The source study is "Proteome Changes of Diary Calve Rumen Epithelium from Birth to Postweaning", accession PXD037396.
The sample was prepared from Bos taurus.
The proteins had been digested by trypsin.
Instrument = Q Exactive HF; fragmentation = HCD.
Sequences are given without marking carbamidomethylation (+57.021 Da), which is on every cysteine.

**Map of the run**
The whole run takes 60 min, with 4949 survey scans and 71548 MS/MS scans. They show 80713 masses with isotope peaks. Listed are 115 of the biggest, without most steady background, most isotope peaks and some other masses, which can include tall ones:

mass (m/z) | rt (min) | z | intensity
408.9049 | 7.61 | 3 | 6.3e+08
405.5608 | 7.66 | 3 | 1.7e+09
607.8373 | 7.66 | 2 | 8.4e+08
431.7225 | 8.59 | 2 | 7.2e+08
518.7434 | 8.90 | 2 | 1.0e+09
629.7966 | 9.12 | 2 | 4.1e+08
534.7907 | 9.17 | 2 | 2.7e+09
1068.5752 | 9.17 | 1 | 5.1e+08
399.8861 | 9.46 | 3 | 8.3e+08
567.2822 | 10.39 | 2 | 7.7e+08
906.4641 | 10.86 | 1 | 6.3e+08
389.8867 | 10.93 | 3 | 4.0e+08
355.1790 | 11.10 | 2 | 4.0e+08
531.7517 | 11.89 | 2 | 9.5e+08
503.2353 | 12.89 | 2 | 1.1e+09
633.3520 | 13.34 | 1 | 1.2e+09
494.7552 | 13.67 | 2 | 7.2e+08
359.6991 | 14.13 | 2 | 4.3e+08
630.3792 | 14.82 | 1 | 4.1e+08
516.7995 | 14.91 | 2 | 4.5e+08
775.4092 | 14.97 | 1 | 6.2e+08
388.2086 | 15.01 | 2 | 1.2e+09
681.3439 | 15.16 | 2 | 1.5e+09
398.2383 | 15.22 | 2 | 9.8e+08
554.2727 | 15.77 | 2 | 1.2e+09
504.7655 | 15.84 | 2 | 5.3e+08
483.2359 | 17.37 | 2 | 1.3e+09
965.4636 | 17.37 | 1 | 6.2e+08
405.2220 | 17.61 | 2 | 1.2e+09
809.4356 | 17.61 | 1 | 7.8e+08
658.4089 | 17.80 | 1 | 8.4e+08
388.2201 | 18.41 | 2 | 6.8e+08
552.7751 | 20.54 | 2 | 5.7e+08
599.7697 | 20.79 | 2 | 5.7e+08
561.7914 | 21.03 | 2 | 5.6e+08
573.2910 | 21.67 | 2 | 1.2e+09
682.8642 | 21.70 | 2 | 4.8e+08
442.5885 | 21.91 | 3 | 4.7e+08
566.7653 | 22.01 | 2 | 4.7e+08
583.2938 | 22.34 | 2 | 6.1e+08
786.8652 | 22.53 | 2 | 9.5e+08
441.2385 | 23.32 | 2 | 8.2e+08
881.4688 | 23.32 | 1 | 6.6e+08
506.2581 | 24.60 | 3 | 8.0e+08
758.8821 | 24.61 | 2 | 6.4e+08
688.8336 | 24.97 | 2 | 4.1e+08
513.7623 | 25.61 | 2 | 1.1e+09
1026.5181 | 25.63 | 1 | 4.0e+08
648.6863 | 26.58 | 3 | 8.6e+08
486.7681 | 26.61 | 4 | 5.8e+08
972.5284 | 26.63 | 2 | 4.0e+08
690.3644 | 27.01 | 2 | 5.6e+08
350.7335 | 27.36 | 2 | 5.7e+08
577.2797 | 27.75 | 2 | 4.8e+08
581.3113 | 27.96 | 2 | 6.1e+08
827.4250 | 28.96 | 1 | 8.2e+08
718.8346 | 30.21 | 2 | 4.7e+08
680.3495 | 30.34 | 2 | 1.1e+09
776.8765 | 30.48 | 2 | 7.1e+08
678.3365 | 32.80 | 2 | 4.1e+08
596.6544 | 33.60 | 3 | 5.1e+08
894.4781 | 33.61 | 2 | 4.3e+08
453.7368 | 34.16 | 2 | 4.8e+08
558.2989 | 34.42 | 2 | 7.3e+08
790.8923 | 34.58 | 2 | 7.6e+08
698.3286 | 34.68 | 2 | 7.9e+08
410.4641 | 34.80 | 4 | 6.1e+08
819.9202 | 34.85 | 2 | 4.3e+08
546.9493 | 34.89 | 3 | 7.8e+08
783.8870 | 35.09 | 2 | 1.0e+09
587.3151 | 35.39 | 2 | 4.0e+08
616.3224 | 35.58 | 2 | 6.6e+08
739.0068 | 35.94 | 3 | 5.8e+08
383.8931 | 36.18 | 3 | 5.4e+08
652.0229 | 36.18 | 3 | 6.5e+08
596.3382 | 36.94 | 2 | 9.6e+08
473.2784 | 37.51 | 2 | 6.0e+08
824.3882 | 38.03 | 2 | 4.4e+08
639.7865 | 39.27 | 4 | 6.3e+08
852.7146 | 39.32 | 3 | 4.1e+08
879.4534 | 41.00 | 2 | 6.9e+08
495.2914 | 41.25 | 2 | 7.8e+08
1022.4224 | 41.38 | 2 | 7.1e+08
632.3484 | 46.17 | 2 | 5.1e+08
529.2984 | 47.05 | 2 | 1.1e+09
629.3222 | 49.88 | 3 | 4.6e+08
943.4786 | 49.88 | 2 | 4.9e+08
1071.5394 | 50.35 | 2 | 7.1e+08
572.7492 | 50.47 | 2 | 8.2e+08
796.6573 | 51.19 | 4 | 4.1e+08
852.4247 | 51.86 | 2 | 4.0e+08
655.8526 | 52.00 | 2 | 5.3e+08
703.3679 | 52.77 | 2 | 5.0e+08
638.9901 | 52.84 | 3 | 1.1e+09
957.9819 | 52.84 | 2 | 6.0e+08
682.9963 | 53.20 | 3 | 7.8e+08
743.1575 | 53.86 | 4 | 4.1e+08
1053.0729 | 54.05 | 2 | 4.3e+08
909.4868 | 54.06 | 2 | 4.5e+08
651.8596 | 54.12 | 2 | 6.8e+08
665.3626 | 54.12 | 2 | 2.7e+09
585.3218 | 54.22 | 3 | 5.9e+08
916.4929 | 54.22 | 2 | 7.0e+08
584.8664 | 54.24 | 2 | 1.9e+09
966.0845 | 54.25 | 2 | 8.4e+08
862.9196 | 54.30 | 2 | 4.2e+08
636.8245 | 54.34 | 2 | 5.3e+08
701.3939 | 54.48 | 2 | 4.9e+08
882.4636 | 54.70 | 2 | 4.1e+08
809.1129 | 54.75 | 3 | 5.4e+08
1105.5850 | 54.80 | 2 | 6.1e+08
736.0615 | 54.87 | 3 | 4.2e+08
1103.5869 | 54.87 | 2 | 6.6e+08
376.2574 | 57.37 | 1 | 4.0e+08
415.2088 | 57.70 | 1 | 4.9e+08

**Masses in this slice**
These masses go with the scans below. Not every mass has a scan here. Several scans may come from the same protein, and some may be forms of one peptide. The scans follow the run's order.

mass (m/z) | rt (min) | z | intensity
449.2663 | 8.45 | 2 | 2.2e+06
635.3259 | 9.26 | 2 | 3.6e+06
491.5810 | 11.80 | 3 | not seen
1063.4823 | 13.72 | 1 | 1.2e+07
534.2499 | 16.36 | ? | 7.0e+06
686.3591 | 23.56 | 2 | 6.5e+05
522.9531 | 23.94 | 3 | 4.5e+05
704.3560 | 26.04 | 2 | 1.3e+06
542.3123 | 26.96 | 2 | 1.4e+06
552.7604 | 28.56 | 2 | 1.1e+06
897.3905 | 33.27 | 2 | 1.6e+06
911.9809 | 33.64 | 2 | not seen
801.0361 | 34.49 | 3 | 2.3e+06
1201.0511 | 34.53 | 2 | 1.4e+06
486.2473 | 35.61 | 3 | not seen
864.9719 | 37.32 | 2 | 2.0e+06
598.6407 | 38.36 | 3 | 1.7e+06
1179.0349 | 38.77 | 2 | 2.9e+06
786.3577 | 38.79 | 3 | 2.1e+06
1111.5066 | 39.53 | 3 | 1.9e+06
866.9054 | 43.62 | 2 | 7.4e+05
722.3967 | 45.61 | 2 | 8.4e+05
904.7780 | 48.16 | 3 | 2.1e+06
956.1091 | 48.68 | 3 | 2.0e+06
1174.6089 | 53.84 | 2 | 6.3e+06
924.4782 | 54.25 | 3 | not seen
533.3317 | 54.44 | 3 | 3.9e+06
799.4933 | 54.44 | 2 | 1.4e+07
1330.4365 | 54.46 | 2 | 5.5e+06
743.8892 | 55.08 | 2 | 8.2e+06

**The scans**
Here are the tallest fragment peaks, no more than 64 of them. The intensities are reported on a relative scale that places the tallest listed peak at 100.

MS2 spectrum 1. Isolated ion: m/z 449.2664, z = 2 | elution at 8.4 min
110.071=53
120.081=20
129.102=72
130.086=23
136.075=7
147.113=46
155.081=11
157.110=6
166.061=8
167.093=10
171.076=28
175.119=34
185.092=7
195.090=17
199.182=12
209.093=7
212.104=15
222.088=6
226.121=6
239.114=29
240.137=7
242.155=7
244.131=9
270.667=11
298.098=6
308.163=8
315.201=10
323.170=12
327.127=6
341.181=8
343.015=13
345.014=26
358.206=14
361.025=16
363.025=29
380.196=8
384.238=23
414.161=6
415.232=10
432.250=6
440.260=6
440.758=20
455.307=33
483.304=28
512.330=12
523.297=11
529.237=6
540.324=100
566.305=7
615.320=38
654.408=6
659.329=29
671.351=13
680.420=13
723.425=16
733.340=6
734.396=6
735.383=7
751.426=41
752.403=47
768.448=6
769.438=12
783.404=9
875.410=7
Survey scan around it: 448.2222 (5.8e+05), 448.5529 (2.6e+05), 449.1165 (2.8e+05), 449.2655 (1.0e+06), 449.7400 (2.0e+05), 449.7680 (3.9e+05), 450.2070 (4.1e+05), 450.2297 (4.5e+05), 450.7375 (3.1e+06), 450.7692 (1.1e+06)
Fragment assignments:
  147.113 y1 +K
  358.206 y3 +PN
  415.232 y4 +G
  384.238 b3 +RLN
  483.304 b4 +V
  242.155 b4^2
  540.324 b5 +G
  270.667 b5^2
  751.426 b7 +PN
  129.102 y1-H2O
  130.086 y1-NH3
  244.131 y2-NH3
  341.181 y3-NH3
  523.297 b5-NH3
  734.396 b7-NH3
  455.307 a4
  512.330 a5
  723.425 a7
  440.260 parent-H2O^2
  440.758 parent-NH3^2
Interpretation: RLNVGPNK
How sure: confident
From: Collagen type VI alpha 3 chain (COL6A3, A0AAA9TAB4)

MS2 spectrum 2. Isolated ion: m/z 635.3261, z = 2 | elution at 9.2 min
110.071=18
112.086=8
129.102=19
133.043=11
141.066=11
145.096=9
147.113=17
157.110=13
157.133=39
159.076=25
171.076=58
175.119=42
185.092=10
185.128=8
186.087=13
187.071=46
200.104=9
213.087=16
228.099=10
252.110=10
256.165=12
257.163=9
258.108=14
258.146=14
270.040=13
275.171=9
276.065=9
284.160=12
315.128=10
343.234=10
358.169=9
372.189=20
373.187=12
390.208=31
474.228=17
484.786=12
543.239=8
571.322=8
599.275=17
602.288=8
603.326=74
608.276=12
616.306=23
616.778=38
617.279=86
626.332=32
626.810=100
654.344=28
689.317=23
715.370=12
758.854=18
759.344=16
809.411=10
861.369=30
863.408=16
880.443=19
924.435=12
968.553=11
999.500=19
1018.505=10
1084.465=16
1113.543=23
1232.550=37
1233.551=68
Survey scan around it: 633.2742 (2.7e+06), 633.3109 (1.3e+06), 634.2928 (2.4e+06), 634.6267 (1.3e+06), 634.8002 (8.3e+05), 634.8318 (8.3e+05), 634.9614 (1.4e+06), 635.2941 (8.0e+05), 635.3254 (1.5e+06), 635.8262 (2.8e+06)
Fragment assignments:
  175.119 y1 +R
  390.208 y4 +AGS
  616.306 y6 +PE
  715.370 y7 +V
  999.500 y9 +HF
  1113.543 y10 +N
  654.344 b5
  880.443 b7 +PE
  157.110 y1-H2O
  373.187 y4-NH3
  599.275 y6-NH3
  863.408 b7-NH3
  626.810 parent-NH3^2
  258.108 int. EAG
  110.071 imm H
  112.086 imm R-NH3
Interpretation: RNHFVPEAGSR
How sure: confident
From: Collagen type VI alpha 3 chain (COL6A3, A0AAA9TAB4)

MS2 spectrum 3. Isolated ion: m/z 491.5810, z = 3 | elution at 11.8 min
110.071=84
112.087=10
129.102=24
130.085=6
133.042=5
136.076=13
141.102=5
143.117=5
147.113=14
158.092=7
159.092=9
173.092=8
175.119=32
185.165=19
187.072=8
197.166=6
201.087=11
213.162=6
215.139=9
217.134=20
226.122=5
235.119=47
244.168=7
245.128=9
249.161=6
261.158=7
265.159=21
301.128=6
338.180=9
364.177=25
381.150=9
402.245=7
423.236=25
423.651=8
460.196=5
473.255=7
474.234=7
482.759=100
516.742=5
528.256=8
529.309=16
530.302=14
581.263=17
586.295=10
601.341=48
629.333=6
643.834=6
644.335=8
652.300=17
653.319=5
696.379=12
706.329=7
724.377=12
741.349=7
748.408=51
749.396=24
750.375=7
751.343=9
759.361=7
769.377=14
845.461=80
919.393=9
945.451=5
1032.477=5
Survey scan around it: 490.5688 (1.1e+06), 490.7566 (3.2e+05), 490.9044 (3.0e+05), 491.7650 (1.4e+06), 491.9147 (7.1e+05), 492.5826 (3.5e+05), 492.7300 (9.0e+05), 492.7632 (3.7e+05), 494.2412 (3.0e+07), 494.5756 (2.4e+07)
Fragment assignments:
  175.119 y1 +R
  338.180 y2 +Y
  581.263 y5 +GGE
  652.300 y6 +A
  643.834 y12^2
  187.072 b2 +AD
  528.256 b5 +ANR
  724.377 b7 +PV
  158.092 y1-NH3
  696.379 a7
  112.087 imm R-NH3
  136.076 imm Y
  644.335 y12^2 M+1
Interpretation: ADANRPVPAGGEYR
How sure: probable
From: Pleiotropic regulator 1 (PLRG1, Q2KID6)

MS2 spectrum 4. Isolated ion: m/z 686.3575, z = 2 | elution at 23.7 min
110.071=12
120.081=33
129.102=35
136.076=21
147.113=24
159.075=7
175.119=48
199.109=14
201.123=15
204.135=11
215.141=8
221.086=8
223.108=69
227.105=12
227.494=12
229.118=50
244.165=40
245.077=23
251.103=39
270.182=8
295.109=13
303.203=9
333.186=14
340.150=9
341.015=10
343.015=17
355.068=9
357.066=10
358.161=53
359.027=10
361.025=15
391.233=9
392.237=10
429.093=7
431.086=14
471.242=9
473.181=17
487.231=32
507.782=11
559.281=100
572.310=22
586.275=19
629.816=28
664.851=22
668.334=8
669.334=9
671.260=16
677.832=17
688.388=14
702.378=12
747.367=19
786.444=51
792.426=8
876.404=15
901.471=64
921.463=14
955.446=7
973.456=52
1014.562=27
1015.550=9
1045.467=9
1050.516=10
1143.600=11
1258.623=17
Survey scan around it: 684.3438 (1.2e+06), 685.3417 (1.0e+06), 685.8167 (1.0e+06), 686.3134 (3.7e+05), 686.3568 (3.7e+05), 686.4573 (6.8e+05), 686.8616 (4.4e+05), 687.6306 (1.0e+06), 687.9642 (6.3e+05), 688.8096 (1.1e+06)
Fragment assignments:
  175.119 y1 +R
  333.186 y3 +GT
  559.281 y5 +PE
  786.444 y7 +VK
  901.471 y8 +D
  1014.562 y9 +L
  507.782 y9^2
  1143.600 y10 +E
  572.310 y10^2
  1258.623 y11 +D
  629.816 y11^2
  229.118 b2 +ID
  358.161 b3 +E
  471.242 b4 +L
  586.275 b5 +D
  340.150 b3-H2O
  201.123 a2
  159.075 int. GT
  245.077 int. DE
Interpretation: IDELDVKPEGTR
How sure: confident
From: Collagen type VI alpha 3 chain (COL6A3, A0AAA9TAB4)

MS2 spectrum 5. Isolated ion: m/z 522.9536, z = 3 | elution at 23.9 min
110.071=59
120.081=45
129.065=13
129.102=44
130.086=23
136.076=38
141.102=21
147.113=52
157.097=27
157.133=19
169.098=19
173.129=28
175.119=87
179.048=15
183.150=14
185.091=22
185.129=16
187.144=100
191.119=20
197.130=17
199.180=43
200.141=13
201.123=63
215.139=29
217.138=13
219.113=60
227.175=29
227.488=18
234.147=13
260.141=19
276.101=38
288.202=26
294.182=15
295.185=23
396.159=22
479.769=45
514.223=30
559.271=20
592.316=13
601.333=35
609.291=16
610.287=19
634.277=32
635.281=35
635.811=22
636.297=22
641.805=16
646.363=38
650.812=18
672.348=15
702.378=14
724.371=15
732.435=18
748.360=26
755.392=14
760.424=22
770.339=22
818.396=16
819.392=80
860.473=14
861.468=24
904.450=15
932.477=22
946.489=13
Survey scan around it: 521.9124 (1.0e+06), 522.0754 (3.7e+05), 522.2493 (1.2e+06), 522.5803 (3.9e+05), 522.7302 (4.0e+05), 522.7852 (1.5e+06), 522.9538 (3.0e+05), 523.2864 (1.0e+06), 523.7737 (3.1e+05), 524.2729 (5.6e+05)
Fragment assignments: no assignments
Interpretation: unidentified

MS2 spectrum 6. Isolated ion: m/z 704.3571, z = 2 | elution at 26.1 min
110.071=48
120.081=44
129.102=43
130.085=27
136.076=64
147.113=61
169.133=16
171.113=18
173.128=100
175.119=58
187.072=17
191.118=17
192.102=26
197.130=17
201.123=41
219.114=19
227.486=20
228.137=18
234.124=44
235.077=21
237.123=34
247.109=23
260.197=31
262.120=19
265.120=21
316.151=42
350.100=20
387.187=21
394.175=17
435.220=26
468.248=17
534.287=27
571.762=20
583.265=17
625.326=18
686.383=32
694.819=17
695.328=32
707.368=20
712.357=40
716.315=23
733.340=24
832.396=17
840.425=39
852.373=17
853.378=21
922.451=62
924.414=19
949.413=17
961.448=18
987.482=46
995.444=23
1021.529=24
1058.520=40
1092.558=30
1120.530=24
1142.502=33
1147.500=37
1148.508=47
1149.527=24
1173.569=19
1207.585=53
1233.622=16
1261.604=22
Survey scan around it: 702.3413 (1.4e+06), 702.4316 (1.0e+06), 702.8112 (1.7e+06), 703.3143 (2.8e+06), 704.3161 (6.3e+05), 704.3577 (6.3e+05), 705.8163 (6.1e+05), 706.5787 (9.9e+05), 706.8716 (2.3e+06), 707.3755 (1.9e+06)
Fragment assignments:
  147.113 y1 +K
  260.197 y2 +L
  707.368 y6
  922.451 y8 +SQ
  1021.529 y9 +V
  1092.558 y10 +A
  1207.585 y11 +D
  201.123 b2 +SL
  316.151 b3 +D
  387.187 b4 +A
  1148.508 b11
  1261.604 b12 +L
  129.102 y1-H2O
  130.085 y1-NH3
  468.248 b5-H2O
  173.128 a2
  1120.530 a11
Interpretation: SLDAVSQPAQELK and a sodium ion in place of a proton (+21.982 Da), position not fixed by the fragments
How sure: probable
From: Collagen type VI alpha 3 chain (COL6A3, A0AAA9TAB4)

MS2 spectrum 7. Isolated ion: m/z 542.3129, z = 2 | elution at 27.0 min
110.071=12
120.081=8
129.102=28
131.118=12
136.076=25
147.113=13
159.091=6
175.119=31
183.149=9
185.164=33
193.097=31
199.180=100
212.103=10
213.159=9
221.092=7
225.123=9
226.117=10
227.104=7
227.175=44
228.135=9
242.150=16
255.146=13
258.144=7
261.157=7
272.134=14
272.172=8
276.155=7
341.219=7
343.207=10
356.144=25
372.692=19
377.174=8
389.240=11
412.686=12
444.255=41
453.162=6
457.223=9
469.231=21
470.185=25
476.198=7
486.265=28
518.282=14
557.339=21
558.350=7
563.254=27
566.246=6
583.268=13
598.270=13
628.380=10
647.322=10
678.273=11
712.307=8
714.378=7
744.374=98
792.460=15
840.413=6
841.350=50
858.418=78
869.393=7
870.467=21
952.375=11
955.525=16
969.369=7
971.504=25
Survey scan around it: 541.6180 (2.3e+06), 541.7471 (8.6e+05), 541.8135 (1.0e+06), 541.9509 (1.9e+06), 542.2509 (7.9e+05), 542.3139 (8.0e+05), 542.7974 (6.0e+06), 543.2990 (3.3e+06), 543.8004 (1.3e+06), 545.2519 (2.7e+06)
Fragment assignments:
  175.119 y1 +R
  792.460 y6
  955.525 y7 +Y
  136.076 imm Y
Interpretation: KYIEYLVR
How sure: probable
From: Collagen type VI alpha 3 chain (COL6A3, A0AAA9TAB4)
Probable co-eluting peptide: ILNPEEIEK, charge 2, m/z 542.80; its peaks: y1 147.113, b2 227.175, y2 276.155, b3 341.219, y3 389.240, y4 518.282, y5 647.322, y6 744.374, y7 858.418, y8 971.504

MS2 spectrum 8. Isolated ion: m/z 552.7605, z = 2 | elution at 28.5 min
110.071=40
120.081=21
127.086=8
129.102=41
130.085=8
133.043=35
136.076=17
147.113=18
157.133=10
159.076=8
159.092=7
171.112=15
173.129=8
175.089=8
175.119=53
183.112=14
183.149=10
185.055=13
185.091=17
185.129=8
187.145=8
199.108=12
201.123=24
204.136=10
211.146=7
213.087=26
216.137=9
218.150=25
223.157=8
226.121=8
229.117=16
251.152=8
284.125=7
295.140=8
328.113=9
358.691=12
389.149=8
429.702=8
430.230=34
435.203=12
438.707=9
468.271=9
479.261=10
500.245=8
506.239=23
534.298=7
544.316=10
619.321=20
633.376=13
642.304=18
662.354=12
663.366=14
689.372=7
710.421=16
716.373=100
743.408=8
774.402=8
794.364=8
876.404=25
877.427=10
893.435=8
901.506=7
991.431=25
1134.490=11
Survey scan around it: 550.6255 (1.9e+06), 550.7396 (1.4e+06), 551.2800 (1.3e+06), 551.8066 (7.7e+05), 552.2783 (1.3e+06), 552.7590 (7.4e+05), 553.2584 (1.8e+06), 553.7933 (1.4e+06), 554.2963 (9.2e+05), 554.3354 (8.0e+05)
Fragment assignments:
  175.119 y1 +R
  435.203 y3 +ME
  506.239 y4 +A
  619.321 y5 +L
  716.373 y6 +P
  358.691 y6^2
  876.404 y7 +C
  438.707 y7^2
  991.431 y8 +D
  229.117 b2 +LD
  389.149 b3 +C
  429.702 y7-H2O^2
  201.123 a2
  133.043 imm C(cam)
Interpretation: LDCPLAMER
How sure: confident
From: Vacuolar protein sorting-associated protein 28 homolog (VPS28, Q3T178)

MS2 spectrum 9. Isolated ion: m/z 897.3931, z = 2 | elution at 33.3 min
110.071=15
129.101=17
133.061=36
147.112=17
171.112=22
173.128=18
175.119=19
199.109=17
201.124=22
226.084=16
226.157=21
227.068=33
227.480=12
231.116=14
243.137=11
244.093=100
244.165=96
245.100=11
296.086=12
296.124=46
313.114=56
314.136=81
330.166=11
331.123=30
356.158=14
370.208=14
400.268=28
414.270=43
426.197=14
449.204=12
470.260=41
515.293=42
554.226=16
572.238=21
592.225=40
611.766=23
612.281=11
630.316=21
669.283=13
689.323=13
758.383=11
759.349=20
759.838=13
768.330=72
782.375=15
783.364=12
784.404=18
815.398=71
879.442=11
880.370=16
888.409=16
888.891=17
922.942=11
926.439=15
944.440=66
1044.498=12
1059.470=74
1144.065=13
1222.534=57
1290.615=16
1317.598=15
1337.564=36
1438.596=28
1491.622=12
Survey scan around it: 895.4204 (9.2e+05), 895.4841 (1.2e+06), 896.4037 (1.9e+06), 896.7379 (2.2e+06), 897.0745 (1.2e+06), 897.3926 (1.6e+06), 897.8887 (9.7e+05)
Fragment assignments:
  147.112 y1 +K
  244.165 y2 +P
  400.268 y3 +R
  515.293 y4 +D
  630.316 y5 +D
  758.383 y6 +Q
  815.398 y7 +G
  944.440 y8 +E
  1059.470 y9 +D
  1222.534 y10 +Y
  611.766 y10^2
  1337.564 y11 +D
  669.283 y11^2
  1438.596 y12 +T
  768.330 y13^2 +P
  356.158 b3 +(pyro)-QFP
  572.238 b5 +TD
  129.101 y1-H2O
  226.157 y2-H2O
  926.439 y8-H2O
  554.226 b5-H2O
  231.116 a2
  171.112 int. PT-CO
  199.109 int. PT
  244.093 int. QD
  296.124 int. PTD-H2O
  314.136 int. PTD
  592.225 int. PTDYD
Interpretation: (pyro)-QFPTDYDEGQDDRPK
How sure: probable
From: Fibrinogen beta chain (FGB, P02676)

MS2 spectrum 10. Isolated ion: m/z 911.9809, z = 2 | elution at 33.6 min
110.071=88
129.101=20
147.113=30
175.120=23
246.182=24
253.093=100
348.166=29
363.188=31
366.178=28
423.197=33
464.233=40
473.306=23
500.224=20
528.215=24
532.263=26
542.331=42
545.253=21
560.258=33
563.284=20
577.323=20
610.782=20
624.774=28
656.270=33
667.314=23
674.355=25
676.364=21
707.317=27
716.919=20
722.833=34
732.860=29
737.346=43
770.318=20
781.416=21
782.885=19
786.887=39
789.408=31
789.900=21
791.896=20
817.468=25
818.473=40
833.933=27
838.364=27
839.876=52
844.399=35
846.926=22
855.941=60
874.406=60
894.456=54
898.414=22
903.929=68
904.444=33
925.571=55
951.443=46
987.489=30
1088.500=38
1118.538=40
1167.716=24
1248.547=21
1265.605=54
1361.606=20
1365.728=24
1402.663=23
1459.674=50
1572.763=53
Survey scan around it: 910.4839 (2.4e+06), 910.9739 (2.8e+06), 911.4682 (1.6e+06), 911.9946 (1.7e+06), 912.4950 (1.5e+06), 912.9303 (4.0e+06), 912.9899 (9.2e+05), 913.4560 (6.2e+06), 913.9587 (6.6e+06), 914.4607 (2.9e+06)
Fragment assignments:
  147.113 y1 +K
  246.182 y2 +V
  473.306 y4 +NL
  925.571 y8
  1167.716 y10 +NK
  716.919 y12^2 +HQ
  528.215 b4
  656.270 b5 +Q
  770.318 b6 +N
  898.414 b7 +K
  732.860 b12^2
  789.408 b13^2 +L
  129.101 y1-H2O
  610.782 b10-NH3^2
  500.224 a4
  110.071 imm H
Interpretation: FDQHQNKPEILNLVK
How sure: probable
From: Collagen type VI alpha 3 chain (COL6A3, A0AAA9TAB4)

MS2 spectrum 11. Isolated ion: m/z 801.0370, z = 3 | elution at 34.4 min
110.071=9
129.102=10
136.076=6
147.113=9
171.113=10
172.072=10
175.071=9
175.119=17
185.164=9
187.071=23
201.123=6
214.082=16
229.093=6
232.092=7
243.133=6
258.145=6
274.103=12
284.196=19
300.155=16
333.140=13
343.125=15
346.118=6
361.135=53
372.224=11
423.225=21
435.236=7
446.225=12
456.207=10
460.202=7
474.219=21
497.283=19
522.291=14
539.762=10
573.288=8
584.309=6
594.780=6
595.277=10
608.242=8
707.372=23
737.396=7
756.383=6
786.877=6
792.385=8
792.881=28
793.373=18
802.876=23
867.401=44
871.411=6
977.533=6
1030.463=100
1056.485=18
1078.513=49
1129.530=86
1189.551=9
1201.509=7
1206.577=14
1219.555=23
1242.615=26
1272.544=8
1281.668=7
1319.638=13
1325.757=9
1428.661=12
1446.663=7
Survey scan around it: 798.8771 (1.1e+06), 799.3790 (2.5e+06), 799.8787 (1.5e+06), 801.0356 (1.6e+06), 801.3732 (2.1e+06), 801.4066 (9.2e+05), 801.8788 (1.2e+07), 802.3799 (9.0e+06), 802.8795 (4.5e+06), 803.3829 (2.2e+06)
Fragment assignments:
  175.119 y1 +R
  435.236 y3 +PY
  737.396 y6 +SSK
  1078.513 y9 +PED
  539.762 y9^2
  1206.577 y10 +Q
  172.072 b2 +NG
  229.093 b3 +G
  1189.551 y10-NH3
  594.780 y10-H2O^2
  595.277 y10-NH3^2
  136.076 imm Y
Interpretation: NGGETSEMYLIQPEDSSKPYR
How sure: probable
From: a variant or close relative of Fibrinogen beta chain (FGB, P02676)
Probable co-eluting peptide: SSGEIVYCGQVFEK, charge 2, m/z 801.87; its peaks: y1 147.113, b2 175.071, b3 232.092, b4 361.135, y3 423.225, b5 474.219, y4 522.291, b6 573.288, y6 707.372, y7 867.401, y8 1030.463, y9 1129.530, y10 1242.615

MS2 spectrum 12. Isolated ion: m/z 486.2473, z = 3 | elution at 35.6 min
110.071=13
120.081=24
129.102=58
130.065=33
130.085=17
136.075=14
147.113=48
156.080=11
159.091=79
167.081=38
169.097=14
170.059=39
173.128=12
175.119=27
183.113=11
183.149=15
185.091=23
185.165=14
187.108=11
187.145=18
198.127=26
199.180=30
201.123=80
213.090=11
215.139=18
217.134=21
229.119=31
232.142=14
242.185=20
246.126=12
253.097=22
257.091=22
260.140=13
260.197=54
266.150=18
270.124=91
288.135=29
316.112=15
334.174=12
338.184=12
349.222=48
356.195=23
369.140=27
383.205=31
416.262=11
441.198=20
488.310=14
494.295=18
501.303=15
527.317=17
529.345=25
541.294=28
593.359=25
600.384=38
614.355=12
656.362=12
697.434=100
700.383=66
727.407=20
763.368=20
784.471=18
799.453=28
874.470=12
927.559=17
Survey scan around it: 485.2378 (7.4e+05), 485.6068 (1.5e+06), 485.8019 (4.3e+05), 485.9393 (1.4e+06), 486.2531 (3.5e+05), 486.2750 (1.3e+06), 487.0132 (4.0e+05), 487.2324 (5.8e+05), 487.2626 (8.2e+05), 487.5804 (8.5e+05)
Fragment assignments: no assignments
Interpretation: no confident match

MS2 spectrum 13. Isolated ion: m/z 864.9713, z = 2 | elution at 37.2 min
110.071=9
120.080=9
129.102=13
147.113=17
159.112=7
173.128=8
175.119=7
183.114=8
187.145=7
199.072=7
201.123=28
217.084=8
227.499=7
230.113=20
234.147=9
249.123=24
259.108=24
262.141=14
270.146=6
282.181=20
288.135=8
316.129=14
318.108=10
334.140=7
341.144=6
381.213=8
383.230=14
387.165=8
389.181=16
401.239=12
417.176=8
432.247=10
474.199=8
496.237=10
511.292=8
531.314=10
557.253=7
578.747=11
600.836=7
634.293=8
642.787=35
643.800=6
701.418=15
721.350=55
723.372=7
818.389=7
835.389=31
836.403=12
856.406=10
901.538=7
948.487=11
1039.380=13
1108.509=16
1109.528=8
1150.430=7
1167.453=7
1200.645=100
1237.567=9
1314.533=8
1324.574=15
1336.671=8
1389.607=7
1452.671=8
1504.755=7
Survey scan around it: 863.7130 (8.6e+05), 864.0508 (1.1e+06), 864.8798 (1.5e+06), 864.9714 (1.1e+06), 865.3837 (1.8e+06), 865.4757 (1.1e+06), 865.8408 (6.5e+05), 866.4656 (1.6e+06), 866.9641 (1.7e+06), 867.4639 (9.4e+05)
Fragment assignments:
  147.113 y1 +K
  262.141 y2 +D
  432.247 y4 +AV
  531.314 y5 +V
  701.418 y7 +GI
  901.538 y9 +TV
  1200.645 y12 +PDS
  201.123 b2 +IS
  401.239 b4 +VT
  129.102 y1-H2O
  183.114 b2-H2O
  282.181 b3-H2O
  383.230 b4-H2O
  511.292 b5-H2O
  723.372 b7-H2O
  173.128 a2
  341.144 int. QPD
  557.253 int. PDSTVG
Interpretation: ISVTQPDSTVGIVAVDK
How sure: confident
From: CD109 antigen (CD109, A0A3Q1M6A2)

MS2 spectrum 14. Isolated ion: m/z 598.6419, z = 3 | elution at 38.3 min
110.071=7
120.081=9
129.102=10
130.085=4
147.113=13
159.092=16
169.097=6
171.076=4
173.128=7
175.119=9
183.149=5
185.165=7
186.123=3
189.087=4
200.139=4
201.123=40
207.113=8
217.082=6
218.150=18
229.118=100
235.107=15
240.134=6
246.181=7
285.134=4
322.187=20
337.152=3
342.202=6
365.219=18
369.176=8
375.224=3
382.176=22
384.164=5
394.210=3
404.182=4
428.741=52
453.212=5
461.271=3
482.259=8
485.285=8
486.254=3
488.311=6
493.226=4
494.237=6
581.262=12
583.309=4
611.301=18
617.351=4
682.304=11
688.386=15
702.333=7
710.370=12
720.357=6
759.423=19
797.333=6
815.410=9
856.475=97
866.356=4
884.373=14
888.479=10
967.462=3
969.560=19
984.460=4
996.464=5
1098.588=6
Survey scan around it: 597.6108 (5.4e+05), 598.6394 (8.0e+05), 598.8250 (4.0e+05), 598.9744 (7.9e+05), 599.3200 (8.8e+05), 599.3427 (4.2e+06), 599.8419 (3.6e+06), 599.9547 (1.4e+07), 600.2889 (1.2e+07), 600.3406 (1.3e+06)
Fragment assignments:
  147.113 y1 +K
  461.271 y4 +NSI
  888.479 y8
  285.134 b2 +HF
  493.226 b4 +HA
  720.357 b7 +LGG
  129.102 y1-H2O
  130.085 y1-NH3
  404.182 b3-H2O
  110.071 imm H
  120.081 imm F
  159.092 imm W
Interpretation: HFHALGGWGELQNSIK
How sure: probable
From: Leukotriene A-4 hydrolase (LTA4H, Q3SZH7)
Probable co-eluting peptide: VELPAAELEVK, charge 2, m/z 599.34; its peaks: b2 229.118, y2 246.181, b3 342.202, y3 375.224, y4 488.311, y5 617.351, y6 688.386, b7 710.370, y7 759.423, y8 856.475, y9 969.560

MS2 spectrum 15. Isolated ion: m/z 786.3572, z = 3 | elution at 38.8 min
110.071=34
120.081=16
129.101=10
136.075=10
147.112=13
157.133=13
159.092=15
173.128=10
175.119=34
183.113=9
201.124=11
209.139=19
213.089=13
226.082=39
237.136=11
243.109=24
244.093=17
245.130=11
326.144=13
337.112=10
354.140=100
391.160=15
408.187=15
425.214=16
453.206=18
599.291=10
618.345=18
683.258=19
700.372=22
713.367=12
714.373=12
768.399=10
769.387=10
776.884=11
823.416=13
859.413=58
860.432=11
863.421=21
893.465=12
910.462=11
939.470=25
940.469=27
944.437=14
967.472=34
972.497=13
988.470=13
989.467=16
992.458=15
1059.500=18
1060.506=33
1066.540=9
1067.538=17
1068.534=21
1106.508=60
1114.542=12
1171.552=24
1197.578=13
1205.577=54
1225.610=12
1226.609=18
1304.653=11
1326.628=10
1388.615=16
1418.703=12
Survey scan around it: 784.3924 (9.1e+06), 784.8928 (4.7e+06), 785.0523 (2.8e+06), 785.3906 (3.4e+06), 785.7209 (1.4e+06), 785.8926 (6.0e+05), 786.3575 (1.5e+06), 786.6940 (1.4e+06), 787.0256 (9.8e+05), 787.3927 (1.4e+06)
Fragment assignments:
  147.112 y1 +K
  700.372 y6
  863.421 y7 +Y
  992.458 y8 +E
  1106.508 y9 +N
  1205.577 y10 +V
  1304.653 y11 +V
  1418.703 y12 +N
  226.082 b2 +(pyro)-QN
  354.140 b3 +Q
  453.206 b4 +V
  129.101 y1-H2O
  944.437 y16-NH3^2
  337.112 b3-NH3
  326.144 a3
  425.214 a4
  110.071 imm H
  136.075 imm Y
Interpretation: (pyro)-QNQVQDNENVVNEYSSHLEK
How sure: confident
From: Fibrinogen beta chain (FGB, P02676)
Probable co-eluting peptide: AIGCGFGSSGGSSSTIK, charge 2, m/z 786.87; its peaks: y9 823.416, y11 967.472, y12 1114.542, y13 1171.552, y15 1388.615

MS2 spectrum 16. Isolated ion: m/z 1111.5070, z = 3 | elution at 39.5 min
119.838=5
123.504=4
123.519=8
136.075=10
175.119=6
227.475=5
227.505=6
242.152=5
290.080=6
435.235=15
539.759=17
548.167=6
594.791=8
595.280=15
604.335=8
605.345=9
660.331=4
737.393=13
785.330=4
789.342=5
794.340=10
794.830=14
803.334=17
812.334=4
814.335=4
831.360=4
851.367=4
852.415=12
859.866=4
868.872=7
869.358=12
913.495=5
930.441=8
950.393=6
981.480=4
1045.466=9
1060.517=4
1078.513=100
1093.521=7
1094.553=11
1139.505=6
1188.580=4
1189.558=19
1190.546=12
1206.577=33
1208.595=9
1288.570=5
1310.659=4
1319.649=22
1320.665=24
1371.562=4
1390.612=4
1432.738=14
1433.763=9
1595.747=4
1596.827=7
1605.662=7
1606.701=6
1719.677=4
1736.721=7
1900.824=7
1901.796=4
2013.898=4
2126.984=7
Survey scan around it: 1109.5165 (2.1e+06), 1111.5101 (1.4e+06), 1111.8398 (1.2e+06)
Fragment assignments:
  175.119 y1 +R
  435.235 y3 +PY
  737.393 y6 +SSK
  852.415 y7 +D
  981.480 y8 +E
  1078.513 y9 +P
  539.759 y9^2
  1206.577 y10 +Q
  1319.649 y11 +I
  660.331 y11^2
  1432.738 y12 +L
  290.080 b2 +EC
  548.167 b4 +EE
  930.441 b7 +IIR
  1045.466 b8 +N(deam)
  1288.570 b11 +GGE
  1605.662 b14 +TSE
  803.334 b14^2
  1736.721 b15 +M
  868.872 b15^2
  950.393 b16^2 +Y
  1060.517 y9-H2O
  1188.580 y10-H2O
  1189.558 y10-NH3
  594.791 y10-H2O^2
  595.280 y10-NH3^2
  1371.562 b12-H2O
  794.340 b14-H2O^2
  794.830 b14-NH3^2
  1719.677 b15-NH3
  859.866 b15-H2O^2
  242.152 int. IQ
  136.075 imm Y
Interpretation: ECEEIIRN(deam)GGETSEMYLIQPEDSSKPYR isolated at M+1
How sure: probable
From: a variant or close relative of Fibrinogen beta chain (FGB, P02676)

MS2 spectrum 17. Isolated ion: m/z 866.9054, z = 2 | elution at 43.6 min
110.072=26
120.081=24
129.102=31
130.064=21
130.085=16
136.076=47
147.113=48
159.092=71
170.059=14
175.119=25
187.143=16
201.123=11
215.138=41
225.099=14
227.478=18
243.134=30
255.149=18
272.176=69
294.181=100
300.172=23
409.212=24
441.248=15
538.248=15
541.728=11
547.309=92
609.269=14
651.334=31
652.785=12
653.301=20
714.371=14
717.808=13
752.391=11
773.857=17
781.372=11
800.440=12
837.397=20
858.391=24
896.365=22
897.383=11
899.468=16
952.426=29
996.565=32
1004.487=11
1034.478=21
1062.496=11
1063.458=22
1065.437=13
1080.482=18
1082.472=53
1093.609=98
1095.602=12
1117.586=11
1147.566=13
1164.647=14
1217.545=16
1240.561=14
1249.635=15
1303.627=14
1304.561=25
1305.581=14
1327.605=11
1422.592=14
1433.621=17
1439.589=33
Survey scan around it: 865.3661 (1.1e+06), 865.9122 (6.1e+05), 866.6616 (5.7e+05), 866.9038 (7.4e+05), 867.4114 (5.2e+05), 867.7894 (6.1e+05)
Fragment assignments:
  147.113 y1 +K
  294.181 y2 +F
  441.248 y3 +F
  1240.561 y11
  1327.605 y12 +S
  243.134 b2 +EL
  129.102 y1-H2O
  130.085 y1-NH3
  1422.592 b13-NH3
  215.138 a2
  858.391 parent-NH3^2
  120.081 imm F
  136.076 imm Y
Interpretation: ELYSSASEPNDVFFK
How sure: probable
From: Collagen type VI alpha 3 chain (COL6A3, A0AAA9TAB4)

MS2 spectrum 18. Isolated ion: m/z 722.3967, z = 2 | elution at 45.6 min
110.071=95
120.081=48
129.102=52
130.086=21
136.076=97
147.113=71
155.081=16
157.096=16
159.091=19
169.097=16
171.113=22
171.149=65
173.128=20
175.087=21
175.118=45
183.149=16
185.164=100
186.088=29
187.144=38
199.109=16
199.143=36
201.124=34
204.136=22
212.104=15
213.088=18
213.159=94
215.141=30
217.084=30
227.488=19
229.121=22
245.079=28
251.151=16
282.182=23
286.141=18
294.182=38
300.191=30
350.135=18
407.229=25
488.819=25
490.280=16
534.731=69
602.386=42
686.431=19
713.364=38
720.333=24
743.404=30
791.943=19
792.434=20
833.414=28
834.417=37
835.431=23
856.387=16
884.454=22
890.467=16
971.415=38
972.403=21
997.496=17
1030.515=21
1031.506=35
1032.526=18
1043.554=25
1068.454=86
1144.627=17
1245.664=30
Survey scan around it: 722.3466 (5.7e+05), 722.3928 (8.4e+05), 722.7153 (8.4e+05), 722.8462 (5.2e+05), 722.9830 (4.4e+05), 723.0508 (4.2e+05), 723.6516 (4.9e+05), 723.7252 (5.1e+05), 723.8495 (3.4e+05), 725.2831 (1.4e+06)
Fragment assignments:
  147.113 y1 +K
  407.229 y3 +PY
  884.454 y7
  1031.506 y8 +F
  1245.664 y10 +TL
  199.143 b2 +VV
  300.191 b3 +T
  129.102 y1-H2O
  130.086 y1-NH3
  282.182 b3-H2O
  171.149 a2
  350.135 int. FSD
  120.081 imm F
  136.076 imm Y
Interpretation: VVTLFSDFKPYK
How sure: confident
From: CD109 antigen (CD109, A0A3Q1M6A2)

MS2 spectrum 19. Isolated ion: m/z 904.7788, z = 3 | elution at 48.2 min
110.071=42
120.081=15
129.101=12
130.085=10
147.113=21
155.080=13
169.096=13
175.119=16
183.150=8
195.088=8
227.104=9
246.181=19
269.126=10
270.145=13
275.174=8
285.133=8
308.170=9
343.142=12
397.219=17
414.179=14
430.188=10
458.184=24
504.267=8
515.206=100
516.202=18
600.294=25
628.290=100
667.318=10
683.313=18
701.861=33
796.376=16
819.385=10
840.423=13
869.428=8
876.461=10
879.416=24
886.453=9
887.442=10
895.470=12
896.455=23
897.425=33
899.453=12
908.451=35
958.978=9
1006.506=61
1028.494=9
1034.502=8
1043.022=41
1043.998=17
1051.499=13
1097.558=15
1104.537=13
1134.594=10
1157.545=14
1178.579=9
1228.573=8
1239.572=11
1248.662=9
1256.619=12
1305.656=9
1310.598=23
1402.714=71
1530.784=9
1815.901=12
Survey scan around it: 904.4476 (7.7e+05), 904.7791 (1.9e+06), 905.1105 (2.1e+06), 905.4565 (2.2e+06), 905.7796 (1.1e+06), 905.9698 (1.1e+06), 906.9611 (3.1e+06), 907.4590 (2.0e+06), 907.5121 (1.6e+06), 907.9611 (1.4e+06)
Fragment assignments:
  147.113 y1 +K
  246.181 y2 +V
  504.267 y4 +EE
  667.318 y5 +Y
  1006.506 y8 +PEL
  1134.594 y9 +K
  1248.662 y10 +N
  1305.656 y11 +G
  1402.714 y12 +P
  701.861 y12^2
  1530.784 y14 +GA
  1815.901 y17 +PGM
  908.451 y17^2
  958.978 y18^2 +T
  1043.022 y20^2 +PA
  458.184 b3 +(ac)-MFH
  515.206 b4 +G
  628.290 b5 +I
  796.376 b7 +PA
  897.425 b8 +T
  1051.499 b10 +PG
  1239.572 b12 +MG
  1310.598 b13 +A
  129.101 y1-H2O
  130.085 y1-NH3
  899.453 y17-H2O^2
  1034.502 y20-NH3^2
  879.416 b8-H2O
  430.188 a3
  600.294 a5
  869.428 a8
  155.080 int. PG
  169.096 int. PA
  195.088 int. HG
  227.104 int. PE
  269.126 int. PGN
  270.145 int. PAT
  285.133 int. FH
  308.170 int. HGI
  343.142 int. PGMG
  397.219 int. PGNK
  414.179 int. PGMGA
  110.071 imm H
  120.081 imm F
Interpretation: (ac)-MFHGIPATPGMGAPGNKPELYEEVK
How sure: confident
From: Vacuolar protein sorting-associated protein 28 homolog (VPS28, Q3T178)

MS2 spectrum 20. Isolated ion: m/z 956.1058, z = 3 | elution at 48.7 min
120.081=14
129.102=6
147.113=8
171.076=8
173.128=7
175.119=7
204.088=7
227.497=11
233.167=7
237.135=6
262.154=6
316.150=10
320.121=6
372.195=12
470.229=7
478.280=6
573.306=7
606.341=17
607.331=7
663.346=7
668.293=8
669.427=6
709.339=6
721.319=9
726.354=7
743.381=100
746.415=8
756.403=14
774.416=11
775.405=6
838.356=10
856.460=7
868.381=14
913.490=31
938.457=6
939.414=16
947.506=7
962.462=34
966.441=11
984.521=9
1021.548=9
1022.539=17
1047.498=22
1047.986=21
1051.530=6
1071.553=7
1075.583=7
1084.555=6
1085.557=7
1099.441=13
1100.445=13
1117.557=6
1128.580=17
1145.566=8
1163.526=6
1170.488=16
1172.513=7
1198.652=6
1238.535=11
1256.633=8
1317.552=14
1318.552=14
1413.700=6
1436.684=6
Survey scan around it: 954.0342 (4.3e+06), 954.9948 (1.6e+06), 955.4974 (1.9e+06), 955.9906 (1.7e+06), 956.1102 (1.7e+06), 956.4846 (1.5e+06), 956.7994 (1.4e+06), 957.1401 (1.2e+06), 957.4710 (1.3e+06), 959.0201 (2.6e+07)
Fragment assignments:
  175.119 y1 +R
  262.154 y2 +S
  721.319 y6
  868.381 y7 +F
  939.414 y8 +A
  1099.441 y9 +C
  1170.488 y10 +A
  1317.552 y11 +F
  237.135 b2 +VH
  478.280 b5 +AAV
  606.341 b6 +Q
  743.381 b8-NH3
  372.195 b8-NH3^2
  1145.566 b12-NH3
  709.339 b15-H2O^2
  316.150 int. SLD
  470.229 int. PGSLD
  120.081 imm F
  1100.445 y9 M+1
  1318.552 y11 M+1
Interpretation: VHAAVQPGSLDSESGIFACAFDQSESR isolated at M+1
How sure: likely
Other contenders: VHAAVQ(deam)PGSLDSESGIFACAFDQSESR [unlikely]
From: Pleiotropic regulator 1 (PLRG1, Q2KID6)

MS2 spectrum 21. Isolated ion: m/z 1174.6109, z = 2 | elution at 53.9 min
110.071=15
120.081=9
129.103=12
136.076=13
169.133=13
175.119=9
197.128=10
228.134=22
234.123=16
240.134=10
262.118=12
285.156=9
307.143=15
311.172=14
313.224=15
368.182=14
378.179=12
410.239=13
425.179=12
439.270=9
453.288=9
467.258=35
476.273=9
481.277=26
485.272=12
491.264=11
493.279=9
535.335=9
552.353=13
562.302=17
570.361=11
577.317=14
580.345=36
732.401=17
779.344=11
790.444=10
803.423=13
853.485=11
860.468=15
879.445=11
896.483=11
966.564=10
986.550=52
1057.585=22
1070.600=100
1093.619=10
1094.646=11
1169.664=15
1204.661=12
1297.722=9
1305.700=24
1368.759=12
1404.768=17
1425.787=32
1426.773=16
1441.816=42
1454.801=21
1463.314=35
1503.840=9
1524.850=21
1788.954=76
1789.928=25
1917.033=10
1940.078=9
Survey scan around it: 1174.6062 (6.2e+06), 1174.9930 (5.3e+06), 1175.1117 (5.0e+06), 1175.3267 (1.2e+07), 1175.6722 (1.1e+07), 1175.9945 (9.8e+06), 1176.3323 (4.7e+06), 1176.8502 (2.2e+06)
Fragment assignments:
  307.143 y2 +CK
  378.179 y3 +A
  491.264 y4 +L
  562.302 y5 +A
  732.401 y7 +GI
  860.468 y9 +GA
  1070.600 y11 +PL
  1169.664 y12 +V
  1297.722 y13 +Q
  1368.759 y14 +A
  1425.787 y15 +G
  1524.850 y16 +V
  262.118 b2 +NF
  425.179 b3 +Y
  129.103 y1-H2O
  234.123 a2
  228.134 int. VGA
  120.081 imm F
  136.076 imm Y
Interpretation: NFYGGN(deam)GIVGAQVPLGAGIALACK
How sure: likely
Other contenders: NFYGGNGIVGAQVPLGAGIALACK isolated at M+1 [unlikely]
From: Pyruvate dehydrogenase E1 component subunit alpha, somatic form, mitochondrial (PDHA1, A7MB35)

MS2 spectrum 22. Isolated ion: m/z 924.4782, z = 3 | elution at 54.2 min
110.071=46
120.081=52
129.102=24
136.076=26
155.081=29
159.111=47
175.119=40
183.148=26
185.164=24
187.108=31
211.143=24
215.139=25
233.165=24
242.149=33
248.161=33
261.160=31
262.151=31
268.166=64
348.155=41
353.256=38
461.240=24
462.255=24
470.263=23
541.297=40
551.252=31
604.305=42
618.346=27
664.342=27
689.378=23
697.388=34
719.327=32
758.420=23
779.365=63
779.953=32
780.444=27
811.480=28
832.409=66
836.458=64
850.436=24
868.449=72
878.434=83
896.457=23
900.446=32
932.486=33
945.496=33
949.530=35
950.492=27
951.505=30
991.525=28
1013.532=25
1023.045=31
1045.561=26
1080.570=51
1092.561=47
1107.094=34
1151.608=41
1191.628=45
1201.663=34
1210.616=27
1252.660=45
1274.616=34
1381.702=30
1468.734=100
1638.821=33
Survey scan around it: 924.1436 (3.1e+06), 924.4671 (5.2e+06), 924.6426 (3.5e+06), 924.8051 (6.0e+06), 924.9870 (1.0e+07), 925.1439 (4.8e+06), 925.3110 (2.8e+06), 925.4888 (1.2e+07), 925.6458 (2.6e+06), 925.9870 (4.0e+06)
Fragment assignments:
  175.119 y1 +R
  604.305 y6
  719.327 y7 +D
  832.409 y8 +I
  945.496 y9 +L
  1092.561 y10 +F
  1191.628 y11 +V
  1023.045 y19^2
  1107.094 y21^2 +PA
  187.108 b2 +SV
  758.420 y14-H2O^2
  159.111 a2
  268.166 int. APV
  461.240 int. DVVF
  120.081 imm F
Interpretation: SVQN(deam)GAPAPVSVEKDVVFLIDGSEGVR isolated at M+1
How sure: probable
From: Collagen type VI alpha 3 chain (COL6A3, A0AAA9TAB4)

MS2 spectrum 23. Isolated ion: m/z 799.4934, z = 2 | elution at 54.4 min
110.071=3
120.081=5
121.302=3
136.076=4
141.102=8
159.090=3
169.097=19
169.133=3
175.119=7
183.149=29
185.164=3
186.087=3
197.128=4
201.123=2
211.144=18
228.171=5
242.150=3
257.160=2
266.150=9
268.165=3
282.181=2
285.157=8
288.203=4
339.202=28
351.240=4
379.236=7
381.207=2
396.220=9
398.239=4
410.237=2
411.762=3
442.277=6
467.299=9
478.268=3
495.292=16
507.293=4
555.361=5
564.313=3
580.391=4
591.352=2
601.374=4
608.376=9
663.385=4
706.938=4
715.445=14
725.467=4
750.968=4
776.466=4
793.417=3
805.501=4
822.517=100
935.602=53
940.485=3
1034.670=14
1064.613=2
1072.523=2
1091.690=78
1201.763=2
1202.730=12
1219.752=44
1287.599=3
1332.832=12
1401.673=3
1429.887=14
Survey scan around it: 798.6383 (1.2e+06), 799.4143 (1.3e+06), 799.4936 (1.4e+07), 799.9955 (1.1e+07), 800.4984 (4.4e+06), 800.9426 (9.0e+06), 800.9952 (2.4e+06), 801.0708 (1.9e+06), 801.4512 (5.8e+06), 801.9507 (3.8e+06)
Fragment assignments:
  175.119 y1 +R
  288.203 y2 +L
  442.277 y4 +GP
  555.361 y5 +L
  725.467 y7 +GL
  822.517 y8 +P
  411.762 y8^2
  935.602 y9 +L
  1034.670 y10 +V
  1091.690 y11 +G
  1219.752 y12 +Q
  1332.832 y13 +L
  1429.887 y14 +P
  715.445 y14^2
  750.968 y15^2 +A
  169.097 b2 +PA
  266.150 b3 +P
  379.236 b4 +L
  507.293 b5 +Q
  564.313 b6 +G
  663.385 b7 +V
  776.466 b8 +L
  1202.730 y12-NH3
  706.938 y14-NH3^2
  141.102 a2
  351.240 a4
  183.149 int. PL-CO
  186.087 int. QG
  211.144 int. PL
  242.150 int. LQ
  268.165 int. LPG
  282.181 int. APL
  285.157 int. QGV
  339.202 int. PLQ
  398.239 int. LQGV
  410.237 int. APLQ
  495.292 int. PLQGV
  608.376 int. PLQGVL
Interpretation: PAPLQGVLPGLLGPLR
How sure: confident
From: Collagen type VI alpha 3 chain (COL6A3, A0AAA9TAB4)

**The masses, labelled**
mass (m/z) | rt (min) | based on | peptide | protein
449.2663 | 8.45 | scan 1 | RLNVGPNK | COL6A3
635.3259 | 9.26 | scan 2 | RNHFVPEAGSR | COL6A3
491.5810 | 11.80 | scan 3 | ADANRPVPAGGEYR | PLRG1
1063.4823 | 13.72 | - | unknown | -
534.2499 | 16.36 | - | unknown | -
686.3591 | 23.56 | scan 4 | IDELDVKPEGTR | COL6A3
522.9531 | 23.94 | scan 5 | unknown | -
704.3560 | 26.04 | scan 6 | SLDAVSQPAQELK with a sodium ion in place of a proton (+21.982 Da); the site is not settled | COL6A3
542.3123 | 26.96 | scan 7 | KYIEYLVR | COL6A3
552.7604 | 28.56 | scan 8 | LDCPLAMER | VPS28
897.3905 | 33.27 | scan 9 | (pyro)-QFPTDYDEGQDDRPK | FGB
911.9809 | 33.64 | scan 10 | FDQHQNKPEILNLVK | COL6A3
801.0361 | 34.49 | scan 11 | NGGETSEMYLIQPEDSSKPYR | a variant or close relative of FGB
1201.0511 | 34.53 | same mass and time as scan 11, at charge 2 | NGGETSEMYLIQPEDSSKPYR | a variant or close relative of FGB
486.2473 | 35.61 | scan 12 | unknown | -
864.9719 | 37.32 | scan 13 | ISVTQPDSTVGIVAVDK | CD109
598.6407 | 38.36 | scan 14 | HFHALGGWGELQNSIK | LTA4H
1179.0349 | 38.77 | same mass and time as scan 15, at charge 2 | (pyro)-QNQVQDNENVVNEYSSHLEK | FGB
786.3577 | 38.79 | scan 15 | (pyro)-QNQVQDNENVVNEYSSHLEK | FGB
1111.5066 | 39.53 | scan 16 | ECEEIIRN(deam)GGETSEMYLIQPEDSSKPYR isolated at M+1 | a variant or close relative of FGB
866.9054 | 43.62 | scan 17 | ELYSSASEPNDVFFK | COL6A3
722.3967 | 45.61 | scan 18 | VVTLFSDFKPYK | CD109
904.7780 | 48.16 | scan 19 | (ac)-MFHGIPATPGMGAPGNKPELYEEVK | VPS28
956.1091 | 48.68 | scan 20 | VHAAVQPGSLDSESGIFACAFDQSESR isolated at M+1 (uncertain) | PLRG1
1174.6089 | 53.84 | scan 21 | NFYGGN(deam)GIVGAQVPLGAGIALACK (uncertain) | PDHA1
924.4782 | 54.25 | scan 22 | SVQN(deam)GAPAPVSVEKDVVFLIDGSEGVR isolated at M+1 | COL6A3
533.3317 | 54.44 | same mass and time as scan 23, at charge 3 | PAPLQGVLPGLLGPLR | COL6A3
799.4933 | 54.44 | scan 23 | PAPLQGVLPGLLGPLR | COL6A3
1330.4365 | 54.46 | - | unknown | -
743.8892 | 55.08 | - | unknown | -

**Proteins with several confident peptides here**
- Scans 1, 2, 4, 6, 7, 10, 17, 22 and 23: 9 peptides of Collagen type VI alpha 3 chain (COL6A3, A0AAA9TAB4). These scans cover residues 390-402, 439-454, 692-703, 719-733, 844-870, 1294-1301, 1557-1567, 2469-2476 and 2611-2625 of its 3061 residues.
- Scans 3 and 20: 2 peptides of Pleiotropic regulator 1 (PLRG1, Q2KID6). These scans cover residues 137-150 and 449-475 of its 513 residues.
- Scans 8 and 19: 2 peptides of Vacuolar protein sorting-associated protein 28 homolog (VPS28, Q3T178). These scans cover residues 1-25 and 101-109 of its 221 residues.
- Scans 9, 11, 15 and 16: 4 peptides of Fibrinogen beta chain (FGB, P02676) or of its close relatives.
- Scans 13 and 18: 2 peptides of CD109 antigen (CD109, A0A3Q1M6A2). These scans cover residues 150-161 and 578-594 of its 1445 residues.